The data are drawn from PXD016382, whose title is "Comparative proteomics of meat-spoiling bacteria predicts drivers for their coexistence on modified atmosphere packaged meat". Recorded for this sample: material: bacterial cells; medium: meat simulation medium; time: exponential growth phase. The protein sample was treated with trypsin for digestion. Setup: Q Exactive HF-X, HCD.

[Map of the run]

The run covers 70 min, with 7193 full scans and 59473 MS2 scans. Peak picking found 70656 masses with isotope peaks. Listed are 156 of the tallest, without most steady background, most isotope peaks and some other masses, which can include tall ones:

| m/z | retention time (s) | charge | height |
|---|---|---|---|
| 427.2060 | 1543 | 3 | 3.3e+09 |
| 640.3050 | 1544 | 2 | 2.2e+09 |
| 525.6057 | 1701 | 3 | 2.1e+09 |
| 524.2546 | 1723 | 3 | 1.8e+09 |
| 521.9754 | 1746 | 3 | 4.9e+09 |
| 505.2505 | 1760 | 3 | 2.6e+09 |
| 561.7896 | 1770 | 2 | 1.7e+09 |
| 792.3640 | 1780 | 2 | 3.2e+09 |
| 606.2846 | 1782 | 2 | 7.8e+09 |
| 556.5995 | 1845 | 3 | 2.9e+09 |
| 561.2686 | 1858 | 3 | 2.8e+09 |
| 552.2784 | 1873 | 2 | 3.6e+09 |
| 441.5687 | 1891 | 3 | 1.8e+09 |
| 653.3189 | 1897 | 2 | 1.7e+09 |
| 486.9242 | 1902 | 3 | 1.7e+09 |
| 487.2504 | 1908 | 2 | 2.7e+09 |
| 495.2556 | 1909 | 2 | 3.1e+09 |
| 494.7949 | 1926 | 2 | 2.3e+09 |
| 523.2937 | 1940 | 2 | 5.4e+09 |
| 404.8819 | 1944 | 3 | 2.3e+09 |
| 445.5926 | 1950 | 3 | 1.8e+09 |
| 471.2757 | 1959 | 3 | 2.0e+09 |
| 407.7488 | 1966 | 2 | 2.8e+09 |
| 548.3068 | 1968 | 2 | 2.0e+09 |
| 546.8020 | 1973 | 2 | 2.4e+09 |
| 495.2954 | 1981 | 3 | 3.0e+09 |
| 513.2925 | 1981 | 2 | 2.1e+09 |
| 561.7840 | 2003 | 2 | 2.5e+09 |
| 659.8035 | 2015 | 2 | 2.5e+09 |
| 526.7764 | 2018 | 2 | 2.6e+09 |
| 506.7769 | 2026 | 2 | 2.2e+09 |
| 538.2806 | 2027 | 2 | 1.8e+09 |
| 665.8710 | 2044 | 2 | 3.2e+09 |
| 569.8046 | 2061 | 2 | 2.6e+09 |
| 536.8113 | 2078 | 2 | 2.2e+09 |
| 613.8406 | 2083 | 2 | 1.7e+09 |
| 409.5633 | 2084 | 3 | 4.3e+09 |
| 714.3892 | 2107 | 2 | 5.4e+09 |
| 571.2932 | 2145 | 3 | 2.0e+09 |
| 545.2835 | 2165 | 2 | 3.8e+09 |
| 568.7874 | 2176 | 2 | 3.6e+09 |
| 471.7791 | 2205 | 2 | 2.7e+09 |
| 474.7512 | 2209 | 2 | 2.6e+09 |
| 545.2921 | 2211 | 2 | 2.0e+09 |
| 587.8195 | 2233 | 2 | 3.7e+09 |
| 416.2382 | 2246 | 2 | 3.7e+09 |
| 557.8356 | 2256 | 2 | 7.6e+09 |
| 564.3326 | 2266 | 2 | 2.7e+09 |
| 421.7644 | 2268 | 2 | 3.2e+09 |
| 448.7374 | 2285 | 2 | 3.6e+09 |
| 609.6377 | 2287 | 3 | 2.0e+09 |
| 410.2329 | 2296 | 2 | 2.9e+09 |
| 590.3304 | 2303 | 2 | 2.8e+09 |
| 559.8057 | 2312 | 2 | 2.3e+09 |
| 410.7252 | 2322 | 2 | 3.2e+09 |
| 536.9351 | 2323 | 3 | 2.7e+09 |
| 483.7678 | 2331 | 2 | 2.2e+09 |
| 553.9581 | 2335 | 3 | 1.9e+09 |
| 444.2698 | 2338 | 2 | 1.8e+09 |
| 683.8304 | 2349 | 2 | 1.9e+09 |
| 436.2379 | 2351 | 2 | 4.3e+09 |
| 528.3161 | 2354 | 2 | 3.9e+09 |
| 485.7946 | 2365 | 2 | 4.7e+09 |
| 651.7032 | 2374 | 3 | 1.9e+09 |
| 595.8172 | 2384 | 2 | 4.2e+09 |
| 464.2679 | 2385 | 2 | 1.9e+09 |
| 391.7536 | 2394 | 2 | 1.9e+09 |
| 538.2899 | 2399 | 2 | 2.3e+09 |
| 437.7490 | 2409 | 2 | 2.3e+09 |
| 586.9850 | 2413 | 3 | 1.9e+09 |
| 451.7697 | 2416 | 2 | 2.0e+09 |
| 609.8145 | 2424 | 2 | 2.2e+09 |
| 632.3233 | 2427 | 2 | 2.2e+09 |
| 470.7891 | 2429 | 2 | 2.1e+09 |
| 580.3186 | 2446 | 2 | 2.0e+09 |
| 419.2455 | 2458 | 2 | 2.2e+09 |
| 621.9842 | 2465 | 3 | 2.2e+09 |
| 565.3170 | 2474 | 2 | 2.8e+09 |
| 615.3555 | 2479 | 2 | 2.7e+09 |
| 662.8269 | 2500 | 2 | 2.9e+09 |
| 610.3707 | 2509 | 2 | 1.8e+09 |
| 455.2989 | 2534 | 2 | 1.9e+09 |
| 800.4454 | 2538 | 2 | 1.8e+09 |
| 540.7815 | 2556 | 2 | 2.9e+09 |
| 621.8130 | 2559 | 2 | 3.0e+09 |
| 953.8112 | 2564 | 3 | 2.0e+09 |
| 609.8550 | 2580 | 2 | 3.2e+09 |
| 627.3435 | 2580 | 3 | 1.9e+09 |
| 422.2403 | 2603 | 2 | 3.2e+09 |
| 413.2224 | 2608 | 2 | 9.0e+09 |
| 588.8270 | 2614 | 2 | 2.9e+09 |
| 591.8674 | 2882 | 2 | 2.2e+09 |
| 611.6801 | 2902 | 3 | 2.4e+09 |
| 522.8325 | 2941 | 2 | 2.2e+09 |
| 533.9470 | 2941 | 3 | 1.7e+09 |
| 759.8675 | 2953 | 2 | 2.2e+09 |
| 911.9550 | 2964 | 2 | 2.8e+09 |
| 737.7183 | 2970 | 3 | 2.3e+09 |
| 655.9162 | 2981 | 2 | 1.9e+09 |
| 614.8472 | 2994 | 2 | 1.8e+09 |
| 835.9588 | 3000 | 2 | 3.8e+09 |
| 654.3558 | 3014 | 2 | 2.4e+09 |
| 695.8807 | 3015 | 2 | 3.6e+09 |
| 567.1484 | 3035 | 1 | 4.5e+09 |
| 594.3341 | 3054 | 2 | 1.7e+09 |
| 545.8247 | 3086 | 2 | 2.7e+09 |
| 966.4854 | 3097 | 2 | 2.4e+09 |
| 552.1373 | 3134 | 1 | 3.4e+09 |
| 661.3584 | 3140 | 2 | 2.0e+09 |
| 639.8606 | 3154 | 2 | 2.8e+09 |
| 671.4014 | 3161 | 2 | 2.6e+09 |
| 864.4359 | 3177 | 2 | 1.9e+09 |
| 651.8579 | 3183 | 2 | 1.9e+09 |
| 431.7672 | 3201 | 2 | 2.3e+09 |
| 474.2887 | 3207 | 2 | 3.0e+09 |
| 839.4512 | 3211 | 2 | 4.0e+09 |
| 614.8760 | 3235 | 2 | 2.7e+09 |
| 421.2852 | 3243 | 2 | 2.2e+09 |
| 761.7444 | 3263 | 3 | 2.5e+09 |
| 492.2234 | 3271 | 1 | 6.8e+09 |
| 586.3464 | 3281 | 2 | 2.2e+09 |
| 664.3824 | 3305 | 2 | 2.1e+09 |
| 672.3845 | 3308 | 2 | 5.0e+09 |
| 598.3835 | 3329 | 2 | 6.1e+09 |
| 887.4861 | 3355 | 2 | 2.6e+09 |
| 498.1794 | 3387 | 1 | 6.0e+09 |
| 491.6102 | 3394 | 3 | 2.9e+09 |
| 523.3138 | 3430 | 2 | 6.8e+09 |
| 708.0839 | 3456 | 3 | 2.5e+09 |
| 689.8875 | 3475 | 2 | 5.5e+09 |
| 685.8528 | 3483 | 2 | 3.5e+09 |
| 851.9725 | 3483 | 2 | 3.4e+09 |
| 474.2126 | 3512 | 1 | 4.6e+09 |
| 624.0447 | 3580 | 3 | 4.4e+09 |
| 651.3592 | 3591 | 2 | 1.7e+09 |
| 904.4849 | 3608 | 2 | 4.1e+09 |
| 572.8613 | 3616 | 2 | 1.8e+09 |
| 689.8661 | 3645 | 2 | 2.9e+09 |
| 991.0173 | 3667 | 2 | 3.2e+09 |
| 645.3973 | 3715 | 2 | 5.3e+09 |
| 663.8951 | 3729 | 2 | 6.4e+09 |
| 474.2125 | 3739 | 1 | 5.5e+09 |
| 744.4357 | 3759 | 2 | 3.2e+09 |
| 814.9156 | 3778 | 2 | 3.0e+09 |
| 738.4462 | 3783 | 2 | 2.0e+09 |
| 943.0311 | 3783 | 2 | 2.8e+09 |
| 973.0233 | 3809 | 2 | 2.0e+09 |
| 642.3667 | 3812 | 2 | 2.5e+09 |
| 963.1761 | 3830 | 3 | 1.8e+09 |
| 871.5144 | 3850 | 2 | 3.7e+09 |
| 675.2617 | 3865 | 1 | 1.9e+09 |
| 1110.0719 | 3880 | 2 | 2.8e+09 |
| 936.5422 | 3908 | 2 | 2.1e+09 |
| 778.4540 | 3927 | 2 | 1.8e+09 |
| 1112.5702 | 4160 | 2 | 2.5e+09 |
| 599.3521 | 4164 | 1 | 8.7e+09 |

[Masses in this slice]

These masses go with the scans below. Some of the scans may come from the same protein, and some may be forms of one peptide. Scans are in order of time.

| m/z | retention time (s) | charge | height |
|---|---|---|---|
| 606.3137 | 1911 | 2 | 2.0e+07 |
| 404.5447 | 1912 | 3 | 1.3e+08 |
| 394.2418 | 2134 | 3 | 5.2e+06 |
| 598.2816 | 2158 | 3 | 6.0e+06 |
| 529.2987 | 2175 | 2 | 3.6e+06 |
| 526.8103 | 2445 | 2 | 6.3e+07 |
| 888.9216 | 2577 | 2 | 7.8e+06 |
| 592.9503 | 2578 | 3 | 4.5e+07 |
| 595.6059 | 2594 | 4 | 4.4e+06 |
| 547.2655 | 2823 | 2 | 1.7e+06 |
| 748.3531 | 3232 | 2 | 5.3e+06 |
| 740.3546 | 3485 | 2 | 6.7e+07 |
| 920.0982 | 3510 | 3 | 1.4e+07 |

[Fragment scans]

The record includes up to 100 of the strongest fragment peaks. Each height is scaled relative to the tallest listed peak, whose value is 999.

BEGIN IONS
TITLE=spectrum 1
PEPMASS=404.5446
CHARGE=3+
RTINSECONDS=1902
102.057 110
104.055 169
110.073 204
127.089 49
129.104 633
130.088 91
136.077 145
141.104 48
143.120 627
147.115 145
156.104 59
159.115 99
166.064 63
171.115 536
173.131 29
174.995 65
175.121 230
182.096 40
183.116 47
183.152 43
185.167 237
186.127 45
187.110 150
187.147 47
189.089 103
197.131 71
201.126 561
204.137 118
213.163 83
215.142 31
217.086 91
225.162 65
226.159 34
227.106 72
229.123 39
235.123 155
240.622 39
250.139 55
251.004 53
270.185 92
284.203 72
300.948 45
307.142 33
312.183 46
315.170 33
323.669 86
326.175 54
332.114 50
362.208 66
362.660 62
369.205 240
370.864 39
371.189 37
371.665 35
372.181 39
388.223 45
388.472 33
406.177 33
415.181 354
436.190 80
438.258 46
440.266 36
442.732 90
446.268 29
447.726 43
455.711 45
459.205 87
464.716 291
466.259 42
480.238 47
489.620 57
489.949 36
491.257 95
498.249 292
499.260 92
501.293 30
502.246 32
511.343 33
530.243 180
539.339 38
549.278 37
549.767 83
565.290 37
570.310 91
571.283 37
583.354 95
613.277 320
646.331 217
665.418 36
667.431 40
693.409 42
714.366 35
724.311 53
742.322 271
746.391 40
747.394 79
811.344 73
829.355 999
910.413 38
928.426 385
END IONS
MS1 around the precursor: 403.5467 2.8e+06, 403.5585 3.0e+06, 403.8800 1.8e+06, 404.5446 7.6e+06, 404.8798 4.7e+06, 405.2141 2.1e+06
Best match: IGIVSEDEGHR
Est. probability: 0.99
Source protein: DUF1507 domain-containing protein (CKN69_11195, A0A2R8A1F9)
What each peak is: y7 829.355; a2 143.120; b2 171.115; y8 928.426; y7^2+ 415.181; y5 613.277; y4 498.249; y8^2+ 464.716; y6 742.322; y3 369.205; internal IV-28 185.167; y1 175.121; imm H 110.073; internal VS 187.110; imm E 102.057; internal SE-28 189.089; internal VS-28 159.115; internal GIV 270.185; internal SE 217.086; y10^2+ 549.767; internal IV 213.163; y7-18 811.344; b3 284.203; y6-18^2+ 362.660; y6-18 724.311; internal SED 332.114; y4-18 480.238; y2 312.183; y8-18^2+ 455.711; y4-18^2+ 240.622; y8-18 910.413; y6^2+ 371.665; y7-18^2+ 406.177; y5^2+ 307.142

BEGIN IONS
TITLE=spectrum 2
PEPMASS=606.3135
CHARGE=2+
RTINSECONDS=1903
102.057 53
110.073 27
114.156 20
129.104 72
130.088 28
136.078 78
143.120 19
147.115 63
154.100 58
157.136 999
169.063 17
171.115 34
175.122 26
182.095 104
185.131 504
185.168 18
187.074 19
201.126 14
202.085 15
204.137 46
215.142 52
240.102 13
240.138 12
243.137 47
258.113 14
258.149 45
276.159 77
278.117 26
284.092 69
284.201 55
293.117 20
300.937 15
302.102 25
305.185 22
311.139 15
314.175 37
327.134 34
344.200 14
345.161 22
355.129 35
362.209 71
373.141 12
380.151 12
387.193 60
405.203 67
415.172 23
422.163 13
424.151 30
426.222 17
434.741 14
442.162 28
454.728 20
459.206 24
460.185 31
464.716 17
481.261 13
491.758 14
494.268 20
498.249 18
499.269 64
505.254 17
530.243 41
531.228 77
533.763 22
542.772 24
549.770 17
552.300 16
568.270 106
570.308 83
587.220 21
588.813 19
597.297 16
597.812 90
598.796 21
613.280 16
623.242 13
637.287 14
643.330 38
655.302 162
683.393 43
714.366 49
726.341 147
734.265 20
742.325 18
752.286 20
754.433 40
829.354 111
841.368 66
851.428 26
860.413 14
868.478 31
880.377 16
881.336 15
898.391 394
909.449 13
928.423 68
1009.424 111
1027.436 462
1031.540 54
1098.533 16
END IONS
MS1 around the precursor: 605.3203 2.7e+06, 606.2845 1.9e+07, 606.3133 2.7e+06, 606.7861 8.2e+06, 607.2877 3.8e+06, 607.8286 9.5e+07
The same neutral mass as scan 1, at another charge and at about the same time. Recurring here: that scan's y1, y4, y5, y6, y7, y8, y8^2+ and y10^2+.
Best match: IGIVSEDEGHR
Est. probability: 0.90
Source protein: DUF1507 domain-containing protein (CKN69_11195, A0A2R8A1F9)
What each peak is: y7 829.354; y8 928.423; b3 284.201; imm E 102.057; b2 171.115; imm H 110.073; y1 175.122; a2 143.120; y4 498.249; y6 742.325; y8^2+ 464.716; y10^2+ 549.770; y10 1098.533; y5 613.280
Another precursor seems to contribute: ALEGDASYEEK, 2+, precursor 606.28. Ions: y1 147.115; b2 185.131; y2 276.159; b3 314.175; y3 405.203; y4 568.270; y5 655.302; y6 726.341; y7 841.368; y8 898.391; y9 1027.436

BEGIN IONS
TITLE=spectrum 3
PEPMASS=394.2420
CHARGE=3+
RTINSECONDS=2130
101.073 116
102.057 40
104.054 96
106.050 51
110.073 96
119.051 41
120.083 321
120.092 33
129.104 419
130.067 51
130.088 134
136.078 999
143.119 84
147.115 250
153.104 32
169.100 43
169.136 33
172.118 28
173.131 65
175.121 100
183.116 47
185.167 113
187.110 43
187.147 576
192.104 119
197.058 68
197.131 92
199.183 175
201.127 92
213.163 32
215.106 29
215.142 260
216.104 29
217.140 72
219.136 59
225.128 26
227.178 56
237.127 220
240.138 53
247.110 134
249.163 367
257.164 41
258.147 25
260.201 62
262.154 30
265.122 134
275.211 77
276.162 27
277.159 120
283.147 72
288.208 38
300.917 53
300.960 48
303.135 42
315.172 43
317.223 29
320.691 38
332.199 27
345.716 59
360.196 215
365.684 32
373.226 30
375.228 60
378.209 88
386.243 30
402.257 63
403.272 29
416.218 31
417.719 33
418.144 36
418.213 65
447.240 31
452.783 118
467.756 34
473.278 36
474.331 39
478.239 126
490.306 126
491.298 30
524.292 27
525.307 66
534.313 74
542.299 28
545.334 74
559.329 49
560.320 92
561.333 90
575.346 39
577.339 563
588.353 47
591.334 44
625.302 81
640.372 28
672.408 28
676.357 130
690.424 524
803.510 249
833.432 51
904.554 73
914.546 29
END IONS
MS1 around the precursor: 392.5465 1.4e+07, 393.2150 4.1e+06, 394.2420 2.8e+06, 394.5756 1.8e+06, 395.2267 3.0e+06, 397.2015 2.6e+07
Best match: IYTLISSQKK
Est. probability: 0.99
Source protein: DUF1507 domain-containing protein (CKN69_11195, A0A2R8A1F9)
What each peak is: imm Y 136.078; internal TL-28 187.147; y5 577.339; y6 690.424; y1-18 129.104; a2 249.163; internal TL 215.142; y1 147.115; y7 803.510; internal YT-28 237.127; b3-18 360.196; internal LI-28 199.183; internal YT 265.122; y1-17 130.088; internal YT-18 247.110; y4 490.306; b2 277.159; y8^2+ 452.783; imm Q 101.073; internal IS 201.127; internal TL-18 197.131; b3 378.209; y2 275.211; y9^2+ 534.313; y8 904.554; y9-18^2+ 525.307; internal IS-28 173.131; y7^2+ 402.257; y6^2+ 345.716; internal LI 227.178; y5-18 559.329; internal IS-18 183.116; internal SSQ 303.135; internal QK 257.164; b4-18 473.278; internal ISSQ 416.218; b4 491.298; y3-17 386.243; y3 403.272; y6-18 672.408

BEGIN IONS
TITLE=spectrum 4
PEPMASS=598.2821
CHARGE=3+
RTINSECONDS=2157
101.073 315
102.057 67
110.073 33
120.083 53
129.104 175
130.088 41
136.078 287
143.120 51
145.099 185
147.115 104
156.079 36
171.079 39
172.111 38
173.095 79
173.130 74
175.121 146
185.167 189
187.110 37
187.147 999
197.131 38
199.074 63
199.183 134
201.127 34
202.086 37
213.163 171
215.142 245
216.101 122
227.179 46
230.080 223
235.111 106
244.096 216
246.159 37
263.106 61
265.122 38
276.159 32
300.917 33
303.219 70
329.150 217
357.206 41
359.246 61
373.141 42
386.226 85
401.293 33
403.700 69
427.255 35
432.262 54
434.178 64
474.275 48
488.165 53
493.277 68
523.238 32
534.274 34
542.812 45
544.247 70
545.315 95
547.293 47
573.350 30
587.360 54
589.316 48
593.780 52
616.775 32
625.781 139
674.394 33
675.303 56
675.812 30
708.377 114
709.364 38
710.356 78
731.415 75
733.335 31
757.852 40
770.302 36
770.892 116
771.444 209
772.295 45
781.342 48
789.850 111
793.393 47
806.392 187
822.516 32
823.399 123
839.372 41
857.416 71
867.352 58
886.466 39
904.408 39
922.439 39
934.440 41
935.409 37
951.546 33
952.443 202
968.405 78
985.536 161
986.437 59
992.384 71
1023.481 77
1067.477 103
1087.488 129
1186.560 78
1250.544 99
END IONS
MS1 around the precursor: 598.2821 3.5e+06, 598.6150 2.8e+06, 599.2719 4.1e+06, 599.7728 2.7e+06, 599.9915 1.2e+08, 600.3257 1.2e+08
Best match: TLNDVYTEM[Oxidation]YDEKR
Est. probability: 0.99
Source protein: DUF1507 domain-containing protein (CKN69_11195, A0A2R8A1F9)
What each peak is: a2 187.147; imm Y 136.078; b2 215.142; internal NDV 329.150; y1 175.121; y9^2+ 625.781; y8 1087.488; y12^2+ 789.850; y9 1250.544; y5 710.356; y9-64 1186.560; y8-64 1023.481; y2 303.219; y8^2+ 544.247; imm E 102.057; y7 986.437; y3 432.262; y9-64^2+ 593.780; y12-17^2+ 781.342; y6-64 793.393; y4 547.293; y12-64^2+ 757.852; y7-64 922.439; b2-18 197.131; y9-18^2+ 616.775

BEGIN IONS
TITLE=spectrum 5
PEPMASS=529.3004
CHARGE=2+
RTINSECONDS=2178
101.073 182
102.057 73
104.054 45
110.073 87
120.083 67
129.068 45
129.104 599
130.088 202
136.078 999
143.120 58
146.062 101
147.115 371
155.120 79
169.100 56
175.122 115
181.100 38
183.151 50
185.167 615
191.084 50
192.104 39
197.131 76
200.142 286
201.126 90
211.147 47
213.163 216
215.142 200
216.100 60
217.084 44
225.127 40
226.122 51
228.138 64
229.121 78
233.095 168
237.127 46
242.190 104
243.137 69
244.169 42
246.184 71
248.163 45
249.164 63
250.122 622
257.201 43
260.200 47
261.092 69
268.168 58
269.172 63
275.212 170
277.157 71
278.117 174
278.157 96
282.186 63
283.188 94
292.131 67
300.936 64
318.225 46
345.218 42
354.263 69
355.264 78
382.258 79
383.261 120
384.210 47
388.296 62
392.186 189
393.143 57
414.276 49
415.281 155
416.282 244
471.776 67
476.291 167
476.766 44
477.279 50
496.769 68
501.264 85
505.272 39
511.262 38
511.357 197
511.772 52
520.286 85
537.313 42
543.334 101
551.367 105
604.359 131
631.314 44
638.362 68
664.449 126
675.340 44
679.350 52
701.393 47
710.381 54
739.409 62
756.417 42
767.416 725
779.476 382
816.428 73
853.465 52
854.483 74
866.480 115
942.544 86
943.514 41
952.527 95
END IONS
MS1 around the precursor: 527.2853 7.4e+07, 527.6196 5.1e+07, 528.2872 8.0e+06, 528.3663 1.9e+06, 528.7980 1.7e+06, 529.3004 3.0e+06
Best match: NYDLYLKK selected as M+1
Est. probability: 0.99
Source protein: Hydrolase (CKN69_07760, A0A7Z8D002)
What each peak is: imm Y 136.078; a2 250.122; y1-18 129.104; y6 779.476; y1 147.115; y1-17 130.088; internal YDL 392.186; b2 278.117; y2 275.212; y5 664.449; y4 551.367; y7 942.544; precursor-17^2+ 520.286; b2-17 261.092; y7^2+ 471.776; y3 388.296; b3 393.143; y2-18 257.201; internal DLYL 505.272

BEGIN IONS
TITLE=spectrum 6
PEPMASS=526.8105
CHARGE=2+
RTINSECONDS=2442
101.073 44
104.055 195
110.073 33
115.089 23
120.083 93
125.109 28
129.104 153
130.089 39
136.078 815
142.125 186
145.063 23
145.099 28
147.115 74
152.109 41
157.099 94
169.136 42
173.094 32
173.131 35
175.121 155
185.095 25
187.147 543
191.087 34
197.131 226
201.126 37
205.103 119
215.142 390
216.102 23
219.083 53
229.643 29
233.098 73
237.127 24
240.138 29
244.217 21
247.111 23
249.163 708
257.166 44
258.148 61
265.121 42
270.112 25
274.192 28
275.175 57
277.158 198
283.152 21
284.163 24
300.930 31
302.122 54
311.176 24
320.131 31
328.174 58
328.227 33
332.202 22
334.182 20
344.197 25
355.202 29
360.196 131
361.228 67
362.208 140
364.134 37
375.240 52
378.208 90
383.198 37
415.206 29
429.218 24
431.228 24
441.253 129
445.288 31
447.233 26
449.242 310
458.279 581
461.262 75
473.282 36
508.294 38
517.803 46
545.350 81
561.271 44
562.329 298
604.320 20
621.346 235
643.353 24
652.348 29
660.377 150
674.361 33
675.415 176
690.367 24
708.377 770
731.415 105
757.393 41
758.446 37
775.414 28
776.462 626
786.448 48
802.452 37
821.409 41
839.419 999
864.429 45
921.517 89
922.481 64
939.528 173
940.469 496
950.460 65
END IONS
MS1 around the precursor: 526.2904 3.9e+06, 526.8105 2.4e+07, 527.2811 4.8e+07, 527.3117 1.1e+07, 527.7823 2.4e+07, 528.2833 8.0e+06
Against scan 3, this peptide measures about 128.10 Da lighter. Recurring here: that scan's b2, b3 and y1. Shifted by that mass: scan 3's y3 to 275.175 (y2 here), y4 to 362.208 (y3 here), y5 to 449.242 (y4 here), y6 to 562.329 (y5 here), y7 to 675.415 (y6 here).
Best match: IYTLISSQK
Est. probability: 0.99
Source protein: DUF1507 domain-containing protein (CKN69_11195, A0A2R8A1F9)
What each peak is: imm Y 136.078; a2 249.163; y7 776.462; y4 449.242; y5 562.329; b2 277.158; y6 675.415; y8 939.528; y1-18 129.104; y3 362.208; b3-18 360.196; b3 378.208; y8-18 921.517; y8-18^2+ 461.262; y1 147.115; y2-17 258.148; y2 275.175; precursor-18^2+ 517.803; imm Q 101.073; y2-18 257.166; y1-17 130.089; y7-18 758.446; b4-18 473.282; internal TLI 328.227; y3-18 344.197; y4-18 431.228
Another precursor seems to contribute: ITMSYPSVR, 2+, precursor 527.28. Ions: y1 175.121; b2 215.142; y2 274.192; y4 458.279; y5 621.346; y6 708.377; y7 839.419; y8 940.469

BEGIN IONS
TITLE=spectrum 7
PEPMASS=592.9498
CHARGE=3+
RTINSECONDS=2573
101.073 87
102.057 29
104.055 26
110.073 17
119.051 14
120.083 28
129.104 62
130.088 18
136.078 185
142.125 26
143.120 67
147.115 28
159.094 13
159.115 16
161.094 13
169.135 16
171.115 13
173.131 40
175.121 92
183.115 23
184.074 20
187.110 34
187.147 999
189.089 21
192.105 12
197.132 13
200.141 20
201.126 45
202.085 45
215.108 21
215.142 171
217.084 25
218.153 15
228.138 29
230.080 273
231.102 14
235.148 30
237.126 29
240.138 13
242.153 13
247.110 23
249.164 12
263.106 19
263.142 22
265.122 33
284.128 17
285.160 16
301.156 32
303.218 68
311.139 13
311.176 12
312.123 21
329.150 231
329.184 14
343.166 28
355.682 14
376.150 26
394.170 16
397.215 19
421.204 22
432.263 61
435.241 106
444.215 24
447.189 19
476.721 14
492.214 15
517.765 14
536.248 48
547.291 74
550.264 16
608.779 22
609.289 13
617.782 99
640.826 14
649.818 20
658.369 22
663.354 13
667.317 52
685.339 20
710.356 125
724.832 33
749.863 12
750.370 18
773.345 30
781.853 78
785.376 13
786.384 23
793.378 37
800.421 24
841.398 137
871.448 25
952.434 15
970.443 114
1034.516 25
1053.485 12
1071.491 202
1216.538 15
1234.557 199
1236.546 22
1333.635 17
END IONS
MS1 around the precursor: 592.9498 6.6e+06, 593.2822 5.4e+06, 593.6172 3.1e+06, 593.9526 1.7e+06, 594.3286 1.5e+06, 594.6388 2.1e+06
Compared with scan 4, the neutral mass is about 16.00 Da lighter. Recurring here: scan 4's b2, y1, y2, y3, y4 and y5. Shifted by that mass, divided by the ion's charge: scan 4's y7 to 970.443, y8 to 1071.491, y8^2+ to 536.248, y9 to 1234.557, y9^2+ to 617.782.
Best match: TLNDVYTEMYDEKR
Est. probability: 0.99
Source protein: DUF1507 domain-containing protein (CKN69_11195, A0A2R8A1F9)
What each peak is: a2 187.147; internal ND 230.080; internal NDV 329.150; y8 1071.491; y9 1234.557; imm Y 136.078; b2 215.142; y6 841.398; y5 710.356; y7 970.443; y9^2+ 617.782; y1 175.121; y12^2+ 781.853; y4 547.291; y2 303.218; y3 432.263; y10^2+ 667.317; y8^2+ 536.248; internal ND-28 202.085; internal DV-28 187.110; y11^2+ 724.832; internal YT 265.122; internal VY-28 235.148; y12-17^2+ 773.345; internal YT-28 237.126; internal LN 228.138; imm E 102.057; internal LND 343.166; imm M 104.055; b4 444.215; internal YT-18 247.110; y9-18^2+ 608.779; internal VY 263.142; y6^2+ 421.204; internal DV 215.108; internal LN-28 200.141; y10 1333.635; y7-18 952.434; y9-18 1216.538; internal NDVY 492.214; b3 329.184; internal TE 231.102; y7-18^2+ 476.721; y5^2+ 355.682; b2-18 197.132; y8-18 1053.485; b3-18 311.176

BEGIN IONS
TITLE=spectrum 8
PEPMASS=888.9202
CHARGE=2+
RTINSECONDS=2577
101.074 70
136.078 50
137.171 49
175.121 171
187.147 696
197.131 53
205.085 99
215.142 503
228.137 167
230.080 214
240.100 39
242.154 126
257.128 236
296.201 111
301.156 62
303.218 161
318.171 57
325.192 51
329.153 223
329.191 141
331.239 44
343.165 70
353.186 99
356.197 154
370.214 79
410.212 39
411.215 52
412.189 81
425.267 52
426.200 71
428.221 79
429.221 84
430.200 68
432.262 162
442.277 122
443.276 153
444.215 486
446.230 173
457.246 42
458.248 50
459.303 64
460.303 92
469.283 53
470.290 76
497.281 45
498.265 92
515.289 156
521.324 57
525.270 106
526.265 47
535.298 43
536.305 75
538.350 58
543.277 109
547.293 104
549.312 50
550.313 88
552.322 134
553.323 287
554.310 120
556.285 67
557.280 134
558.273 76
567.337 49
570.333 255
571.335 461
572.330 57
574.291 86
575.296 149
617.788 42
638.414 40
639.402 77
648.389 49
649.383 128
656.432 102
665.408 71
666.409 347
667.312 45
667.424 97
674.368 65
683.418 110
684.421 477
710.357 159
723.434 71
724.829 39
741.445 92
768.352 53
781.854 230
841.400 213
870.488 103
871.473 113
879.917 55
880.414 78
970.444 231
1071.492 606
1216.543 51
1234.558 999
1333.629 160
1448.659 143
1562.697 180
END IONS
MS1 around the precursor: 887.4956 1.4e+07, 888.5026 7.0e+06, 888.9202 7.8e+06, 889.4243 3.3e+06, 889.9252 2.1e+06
Same neutral mass as scan 7, at another charge and at about the same time. Shared peaks include scan 7's y7, y8, y9, y9^2+, y10, y10^2+, y11^2+ and y12^2+.
Best match: TLNDVYTEMYDEKR
Est. probability: 0.99
Source protein: DUF1507 domain-containing protein (CKN69_11195, A0A2R8A1F9)
What each peak is: y9 1234.558; a2 187.147; y8 1071.492; b2 215.142; b4 444.215; y7 970.444; y12^2+ 781.854; internal ND 230.080; y6 841.400; y12 1562.697; y1 175.121; internal LN 228.137; y3 432.262; y2 303.218; y10 1333.629; y5 710.357; y11 1448.659; b3 329.191; b5-18 525.270; y4 547.293; precursor-17^2+ 880.414; b4-18 426.200; internal LND 343.165; precursor-18^2+ 879.917; b2-18 197.131; y9-18 1216.543; imm Y 136.078; y10^2+ 667.312; y9^2+ 617.788; y11^2+ 724.829

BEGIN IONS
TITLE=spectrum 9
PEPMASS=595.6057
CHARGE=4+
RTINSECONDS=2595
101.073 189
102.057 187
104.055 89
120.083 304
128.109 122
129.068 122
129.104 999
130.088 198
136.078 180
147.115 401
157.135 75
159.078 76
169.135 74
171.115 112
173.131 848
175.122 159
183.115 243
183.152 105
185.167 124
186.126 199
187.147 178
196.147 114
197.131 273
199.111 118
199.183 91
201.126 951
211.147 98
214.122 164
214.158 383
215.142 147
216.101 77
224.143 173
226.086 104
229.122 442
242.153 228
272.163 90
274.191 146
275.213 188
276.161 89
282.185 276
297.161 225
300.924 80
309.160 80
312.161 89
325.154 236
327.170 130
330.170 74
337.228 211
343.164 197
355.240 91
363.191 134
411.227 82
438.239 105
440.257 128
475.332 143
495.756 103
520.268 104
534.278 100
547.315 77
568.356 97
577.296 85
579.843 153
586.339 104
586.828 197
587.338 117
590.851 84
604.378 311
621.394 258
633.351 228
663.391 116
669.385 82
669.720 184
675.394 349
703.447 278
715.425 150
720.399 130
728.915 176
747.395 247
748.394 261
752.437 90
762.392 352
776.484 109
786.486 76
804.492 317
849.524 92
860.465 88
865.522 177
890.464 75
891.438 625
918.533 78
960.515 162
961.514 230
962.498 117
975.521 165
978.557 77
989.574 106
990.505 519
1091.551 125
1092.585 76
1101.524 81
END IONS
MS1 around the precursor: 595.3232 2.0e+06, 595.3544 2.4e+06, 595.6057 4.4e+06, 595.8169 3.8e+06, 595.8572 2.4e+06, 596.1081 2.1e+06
Best match: QIIPTQLKPLAENQTVETVKK selected as M+1
Est. probability: 0.90
Source protein: Hydrolase (CKN69_07760, A0A7Z8D002)
What each peak is: y1-18 129.104; y1 147.115; a2 214.158; y18^3+ 675.394; y7 804.492; y5 604.378; y6 703.447; internal PLA 282.185; b2 242.153; b3-18 337.228; y1-17 130.088; a1 101.073; y2 275.213; imm E 102.057; y13^2+ 728.915; b2-18 224.143; b13-17^2+ 715.425; y4 475.332; y13-17^2+ 720.399; internal PTQ 327.170; internal IPTQ 440.257; b6-18 663.391; b7-18 776.484; internal PTQLK 568.356; b3 355.240; internal TVE-18 312.161; precursor-18^4+ 590.851; internal PLAE 411.227; internal PTQ-18 309.160; y7-18 786.486; internal TVE 330.170

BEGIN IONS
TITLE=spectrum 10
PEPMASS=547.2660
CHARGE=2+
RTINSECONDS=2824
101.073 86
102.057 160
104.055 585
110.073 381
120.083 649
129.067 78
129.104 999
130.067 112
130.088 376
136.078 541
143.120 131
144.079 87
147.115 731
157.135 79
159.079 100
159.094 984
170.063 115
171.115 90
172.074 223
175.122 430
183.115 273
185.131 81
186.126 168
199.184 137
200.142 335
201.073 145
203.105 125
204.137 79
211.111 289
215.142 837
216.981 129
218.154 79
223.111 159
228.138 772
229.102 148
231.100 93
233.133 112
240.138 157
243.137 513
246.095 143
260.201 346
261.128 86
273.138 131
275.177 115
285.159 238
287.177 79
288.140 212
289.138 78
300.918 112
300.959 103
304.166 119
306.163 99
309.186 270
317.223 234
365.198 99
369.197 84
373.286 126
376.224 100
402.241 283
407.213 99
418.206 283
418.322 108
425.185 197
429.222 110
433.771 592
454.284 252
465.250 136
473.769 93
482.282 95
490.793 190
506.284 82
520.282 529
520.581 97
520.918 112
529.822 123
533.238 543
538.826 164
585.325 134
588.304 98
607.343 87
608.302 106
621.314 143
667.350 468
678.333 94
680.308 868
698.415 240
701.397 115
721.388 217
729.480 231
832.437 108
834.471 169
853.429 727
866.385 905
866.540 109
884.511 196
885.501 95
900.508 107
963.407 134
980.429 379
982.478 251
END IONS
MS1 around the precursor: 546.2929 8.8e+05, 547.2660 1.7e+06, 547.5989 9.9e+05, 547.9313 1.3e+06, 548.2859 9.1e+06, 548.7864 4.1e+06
Best match: INWFDQDR
Est. probability: 0.99
Source protein: Hydrolase (CKN69_07760, A0A7Z8D002)
What each peak is: imm W 159.094; y6 866.385; y5 680.308; b2 228.138; imm F 120.083; y4 533.238; y1 175.122; y7 980.429; a2 200.142; b2-17 211.111; y3 418.206; y6-17^2+ 425.185; y7-17 963.407; imm Q 101.073
Another precursor seems to contribute: LNHGWILLK, 2+, precursor 547.34. Ions: y1 147.115; y2 260.201; b3 365.198; y3 373.286; b5 608.302; b6 721.388; b7 834.471; y7 866.540

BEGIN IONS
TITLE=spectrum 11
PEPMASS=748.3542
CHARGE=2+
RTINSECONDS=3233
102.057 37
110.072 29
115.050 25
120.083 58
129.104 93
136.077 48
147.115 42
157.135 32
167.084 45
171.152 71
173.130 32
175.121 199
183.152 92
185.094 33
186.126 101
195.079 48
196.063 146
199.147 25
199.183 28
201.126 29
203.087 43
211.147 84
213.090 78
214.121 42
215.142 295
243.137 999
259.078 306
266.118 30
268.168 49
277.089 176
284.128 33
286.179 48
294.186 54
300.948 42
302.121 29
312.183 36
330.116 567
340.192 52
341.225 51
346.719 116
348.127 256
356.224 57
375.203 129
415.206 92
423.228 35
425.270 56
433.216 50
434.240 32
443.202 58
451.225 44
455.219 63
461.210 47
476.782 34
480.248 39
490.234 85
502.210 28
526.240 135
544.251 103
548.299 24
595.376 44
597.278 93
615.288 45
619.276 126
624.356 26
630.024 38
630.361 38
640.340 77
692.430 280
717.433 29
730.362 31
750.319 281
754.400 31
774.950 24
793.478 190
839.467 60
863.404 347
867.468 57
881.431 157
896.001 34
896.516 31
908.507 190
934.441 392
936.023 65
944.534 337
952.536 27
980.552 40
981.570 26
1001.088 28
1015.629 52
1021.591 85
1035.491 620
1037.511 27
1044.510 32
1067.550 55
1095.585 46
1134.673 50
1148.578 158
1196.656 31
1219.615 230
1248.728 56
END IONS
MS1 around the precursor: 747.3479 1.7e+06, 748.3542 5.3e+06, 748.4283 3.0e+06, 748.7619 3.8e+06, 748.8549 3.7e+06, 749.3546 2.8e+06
Best match: EM[Oxidation]ALTALMEDAER
Est. probability: 0.99
Source protein: DUF1507 domain-containing protein (CKN69_11195, A0A2R8A1F9)
What each peak is: y9 1035.491; b3-18 330.116; y8 934.441; y7 863.404; b2-18 259.078; internal LT 215.142; y6 750.319; b3 348.127; y11 1219.615; y1 175.121; b2 277.089; y10 1148.578; y3 375.203; y5 619.276; b5-18 544.251; y4 490.234; b2-64 213.090; b4-18 443.202; a4 433.216; internal ALT-18 268.168; internal ALT 286.179; b4 461.210; b6-18 615.288; a1 102.057; b3-64 284.128

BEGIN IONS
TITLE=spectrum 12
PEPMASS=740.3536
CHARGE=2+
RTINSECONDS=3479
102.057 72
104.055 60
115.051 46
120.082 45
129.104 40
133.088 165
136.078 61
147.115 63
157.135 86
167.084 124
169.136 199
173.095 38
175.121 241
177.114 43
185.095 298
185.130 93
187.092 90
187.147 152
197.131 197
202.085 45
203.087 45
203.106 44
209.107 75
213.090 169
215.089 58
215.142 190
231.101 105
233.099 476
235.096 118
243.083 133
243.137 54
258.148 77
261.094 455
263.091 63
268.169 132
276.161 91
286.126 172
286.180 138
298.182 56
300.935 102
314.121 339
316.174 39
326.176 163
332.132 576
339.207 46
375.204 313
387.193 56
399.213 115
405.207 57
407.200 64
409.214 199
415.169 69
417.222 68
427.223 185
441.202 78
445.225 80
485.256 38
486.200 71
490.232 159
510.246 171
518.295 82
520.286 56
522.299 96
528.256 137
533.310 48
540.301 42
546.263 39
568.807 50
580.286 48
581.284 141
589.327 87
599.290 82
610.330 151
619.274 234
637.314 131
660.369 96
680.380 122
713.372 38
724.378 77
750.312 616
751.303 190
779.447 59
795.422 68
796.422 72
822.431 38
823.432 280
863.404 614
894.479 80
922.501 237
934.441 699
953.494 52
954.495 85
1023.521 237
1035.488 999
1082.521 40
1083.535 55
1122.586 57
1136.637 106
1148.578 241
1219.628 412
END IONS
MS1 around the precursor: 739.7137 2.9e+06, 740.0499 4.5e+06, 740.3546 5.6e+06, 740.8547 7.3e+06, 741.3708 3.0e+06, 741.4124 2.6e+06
Against scan 11, this peptide measures about 16.00 Da lighter. Recurring here: scan 11's y3, y4, y5, y6, y7, y8, y9 and y10. Shifted by that mass: scan 11's b2 to 261.094, b3 to 332.132.
Best match: EMALTALMEDAER
Est. probability: 0.99
Source protein: DUF1507 domain-containing protein (CKN69_11195, A0A2R8A1F9)
What each peak is: y9 1035.488; y8 934.441; y6 750.312; y7 863.404; b3 332.132; a2 233.099; b2 261.094; b3-18 314.121; y3 375.204; y1 175.121; y10 1148.578; y5 619.274; internal LT-18 197.131; internal LT 215.142; y4 490.232; internal LT-28 187.147; internal ALT 286.180; b5-18 528.256; b2-18 243.083; internal ALT-18 268.169; internal AL 185.130; internal AL-28 157.135; b6-18 599.290; a1 102.057; internal MALT 417.222; imm M 104.055; internal MA 203.087; b5 546.263; internal MAL 316.174; internal TA 173.095
Another precursor seems to contribute: AHASNVGIASNLESAAGFLMEK, 3+, precursor 739.71. Ions: y1 147.115; b2 209.107; y2 276.161; y3 407.200; y4 520.286; b7 637.314; y6 724.378; y7 795.422; y9 953.494

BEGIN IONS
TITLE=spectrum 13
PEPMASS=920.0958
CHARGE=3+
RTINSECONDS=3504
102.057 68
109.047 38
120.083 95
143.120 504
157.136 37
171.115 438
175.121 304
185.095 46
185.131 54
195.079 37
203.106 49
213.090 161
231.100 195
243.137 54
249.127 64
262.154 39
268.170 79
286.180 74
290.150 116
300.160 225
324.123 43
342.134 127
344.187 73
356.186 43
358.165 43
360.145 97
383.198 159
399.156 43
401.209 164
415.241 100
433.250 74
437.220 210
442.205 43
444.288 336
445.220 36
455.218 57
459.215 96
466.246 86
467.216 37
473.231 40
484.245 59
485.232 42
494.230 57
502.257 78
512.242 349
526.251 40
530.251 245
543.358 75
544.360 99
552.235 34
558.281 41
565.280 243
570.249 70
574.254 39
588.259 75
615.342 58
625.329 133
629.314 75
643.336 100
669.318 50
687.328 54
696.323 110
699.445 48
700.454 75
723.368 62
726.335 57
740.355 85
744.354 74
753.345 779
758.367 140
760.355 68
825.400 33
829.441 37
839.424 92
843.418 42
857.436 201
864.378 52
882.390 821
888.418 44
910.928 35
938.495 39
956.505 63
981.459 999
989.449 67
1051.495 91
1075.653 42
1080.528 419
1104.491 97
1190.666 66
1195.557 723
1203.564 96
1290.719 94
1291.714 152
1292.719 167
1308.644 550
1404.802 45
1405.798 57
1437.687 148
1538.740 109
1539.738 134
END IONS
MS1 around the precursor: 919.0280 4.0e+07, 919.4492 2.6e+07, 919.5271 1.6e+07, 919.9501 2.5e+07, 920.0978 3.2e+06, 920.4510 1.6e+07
Best match: HLC[Carbamidomethyl]LAQC[Carbamidomethyl]PAFEEVVDTQMYGFSR
Est. probability: 0.90
Source protein: DUF1507 domain-containing protein (CKN69_11195, A0A2R8A1F9)
What each peak is: y1 175.121; y9 1104.491; y10 1203.564; imm F 120.083; b9 1051.495; y4 466.246; y5 629.314; y6 760.355; imm E 102.057; b6 723.368; y7 888.418; b7^2+ 442.205; b9^2+ 526.251; y2 262.154
Another precursor seems to contribute: GIETELDVVEGMQFDR, 2+, precursor 919.45. Ions: b2 171.115; y2 290.150; b3 300.160; b4 401.209; y3 437.220; b5 530.251; y4 565.280; b6 643.336; y5 696.323; y6 753.345; b7 758.367; b8 857.436; y7 882.390; b9 956.505; y8 981.459; y9 1080.528; y10 1195.557; y11 1308.644; y12 1437.687; y13 1538.740

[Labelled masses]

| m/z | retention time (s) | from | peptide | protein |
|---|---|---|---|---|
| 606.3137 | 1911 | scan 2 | IGIVSEDEGHR | DUF1507 domain-containing protein (A0A2R8A1F9) |
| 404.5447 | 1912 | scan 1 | IGIVSEDEGHR | DUF1507 domain-containing protein (A0A2R8A1F9) |
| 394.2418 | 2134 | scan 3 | IYTLISSQKK | DUF1507 domain-containing protein (A0A2R8A1F9) |
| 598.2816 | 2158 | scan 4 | TLNDVYTEM[Oxidation]YDEKR | DUF1507 domain-containing protein (A0A2R8A1F9) |
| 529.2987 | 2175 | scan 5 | NYDLYLKK selected as M+1 | Hydrolase (A0A7Z8D002) |
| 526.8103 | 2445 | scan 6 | IYTLISSQK | DUF1507 domain-containing protein (A0A2R8A1F9) |
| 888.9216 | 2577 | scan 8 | TLNDVYTEMYDEKR | DUF1507 domain-containing protein (A0A2R8A1F9) |
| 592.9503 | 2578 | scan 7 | TLNDVYTEMYDEKR | DUF1507 domain-containing protein (A0A2R8A1F9) |
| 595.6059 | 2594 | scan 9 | QIIPTQLKPLAENQTVETVKK selected as M+1 | Hydrolase (A0A7Z8D002) |
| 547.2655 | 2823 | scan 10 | INWFDQDR | Hydrolase (A0A7Z8D002) |
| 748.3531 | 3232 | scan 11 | EM[Oxidation]ALTALMEDAER | DUF1507 domain-containing protein (A0A2R8A1F9) |
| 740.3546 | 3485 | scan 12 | EMALTALMEDAER | DUF1507 domain-containing protein (A0A2R8A1F9) |
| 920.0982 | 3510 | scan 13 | HLC[Carbamidomethyl]LAQC[Carbamidomethyl]PAFEEVVDTQMYGFSR | DUF1507 domain-containing protein (A0A2R8A1F9) |

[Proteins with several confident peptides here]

- Scans 1, 2, 3, 4, 6, 7, 8, 11, 12 and 13: 6 peptides of DUF1507 domain-containing protein (CKN69_11195, A0A2R8A1F9). These scans cover residues 8-53, 61-71 and 79-92 of its 95 residues.
- Scans 5, 9 and 10: 3 peptides of Hydrolase (CKN69_07760, A0A7Z8D002). These scans cover residues 10-17 and 208-236 of its 318 residues.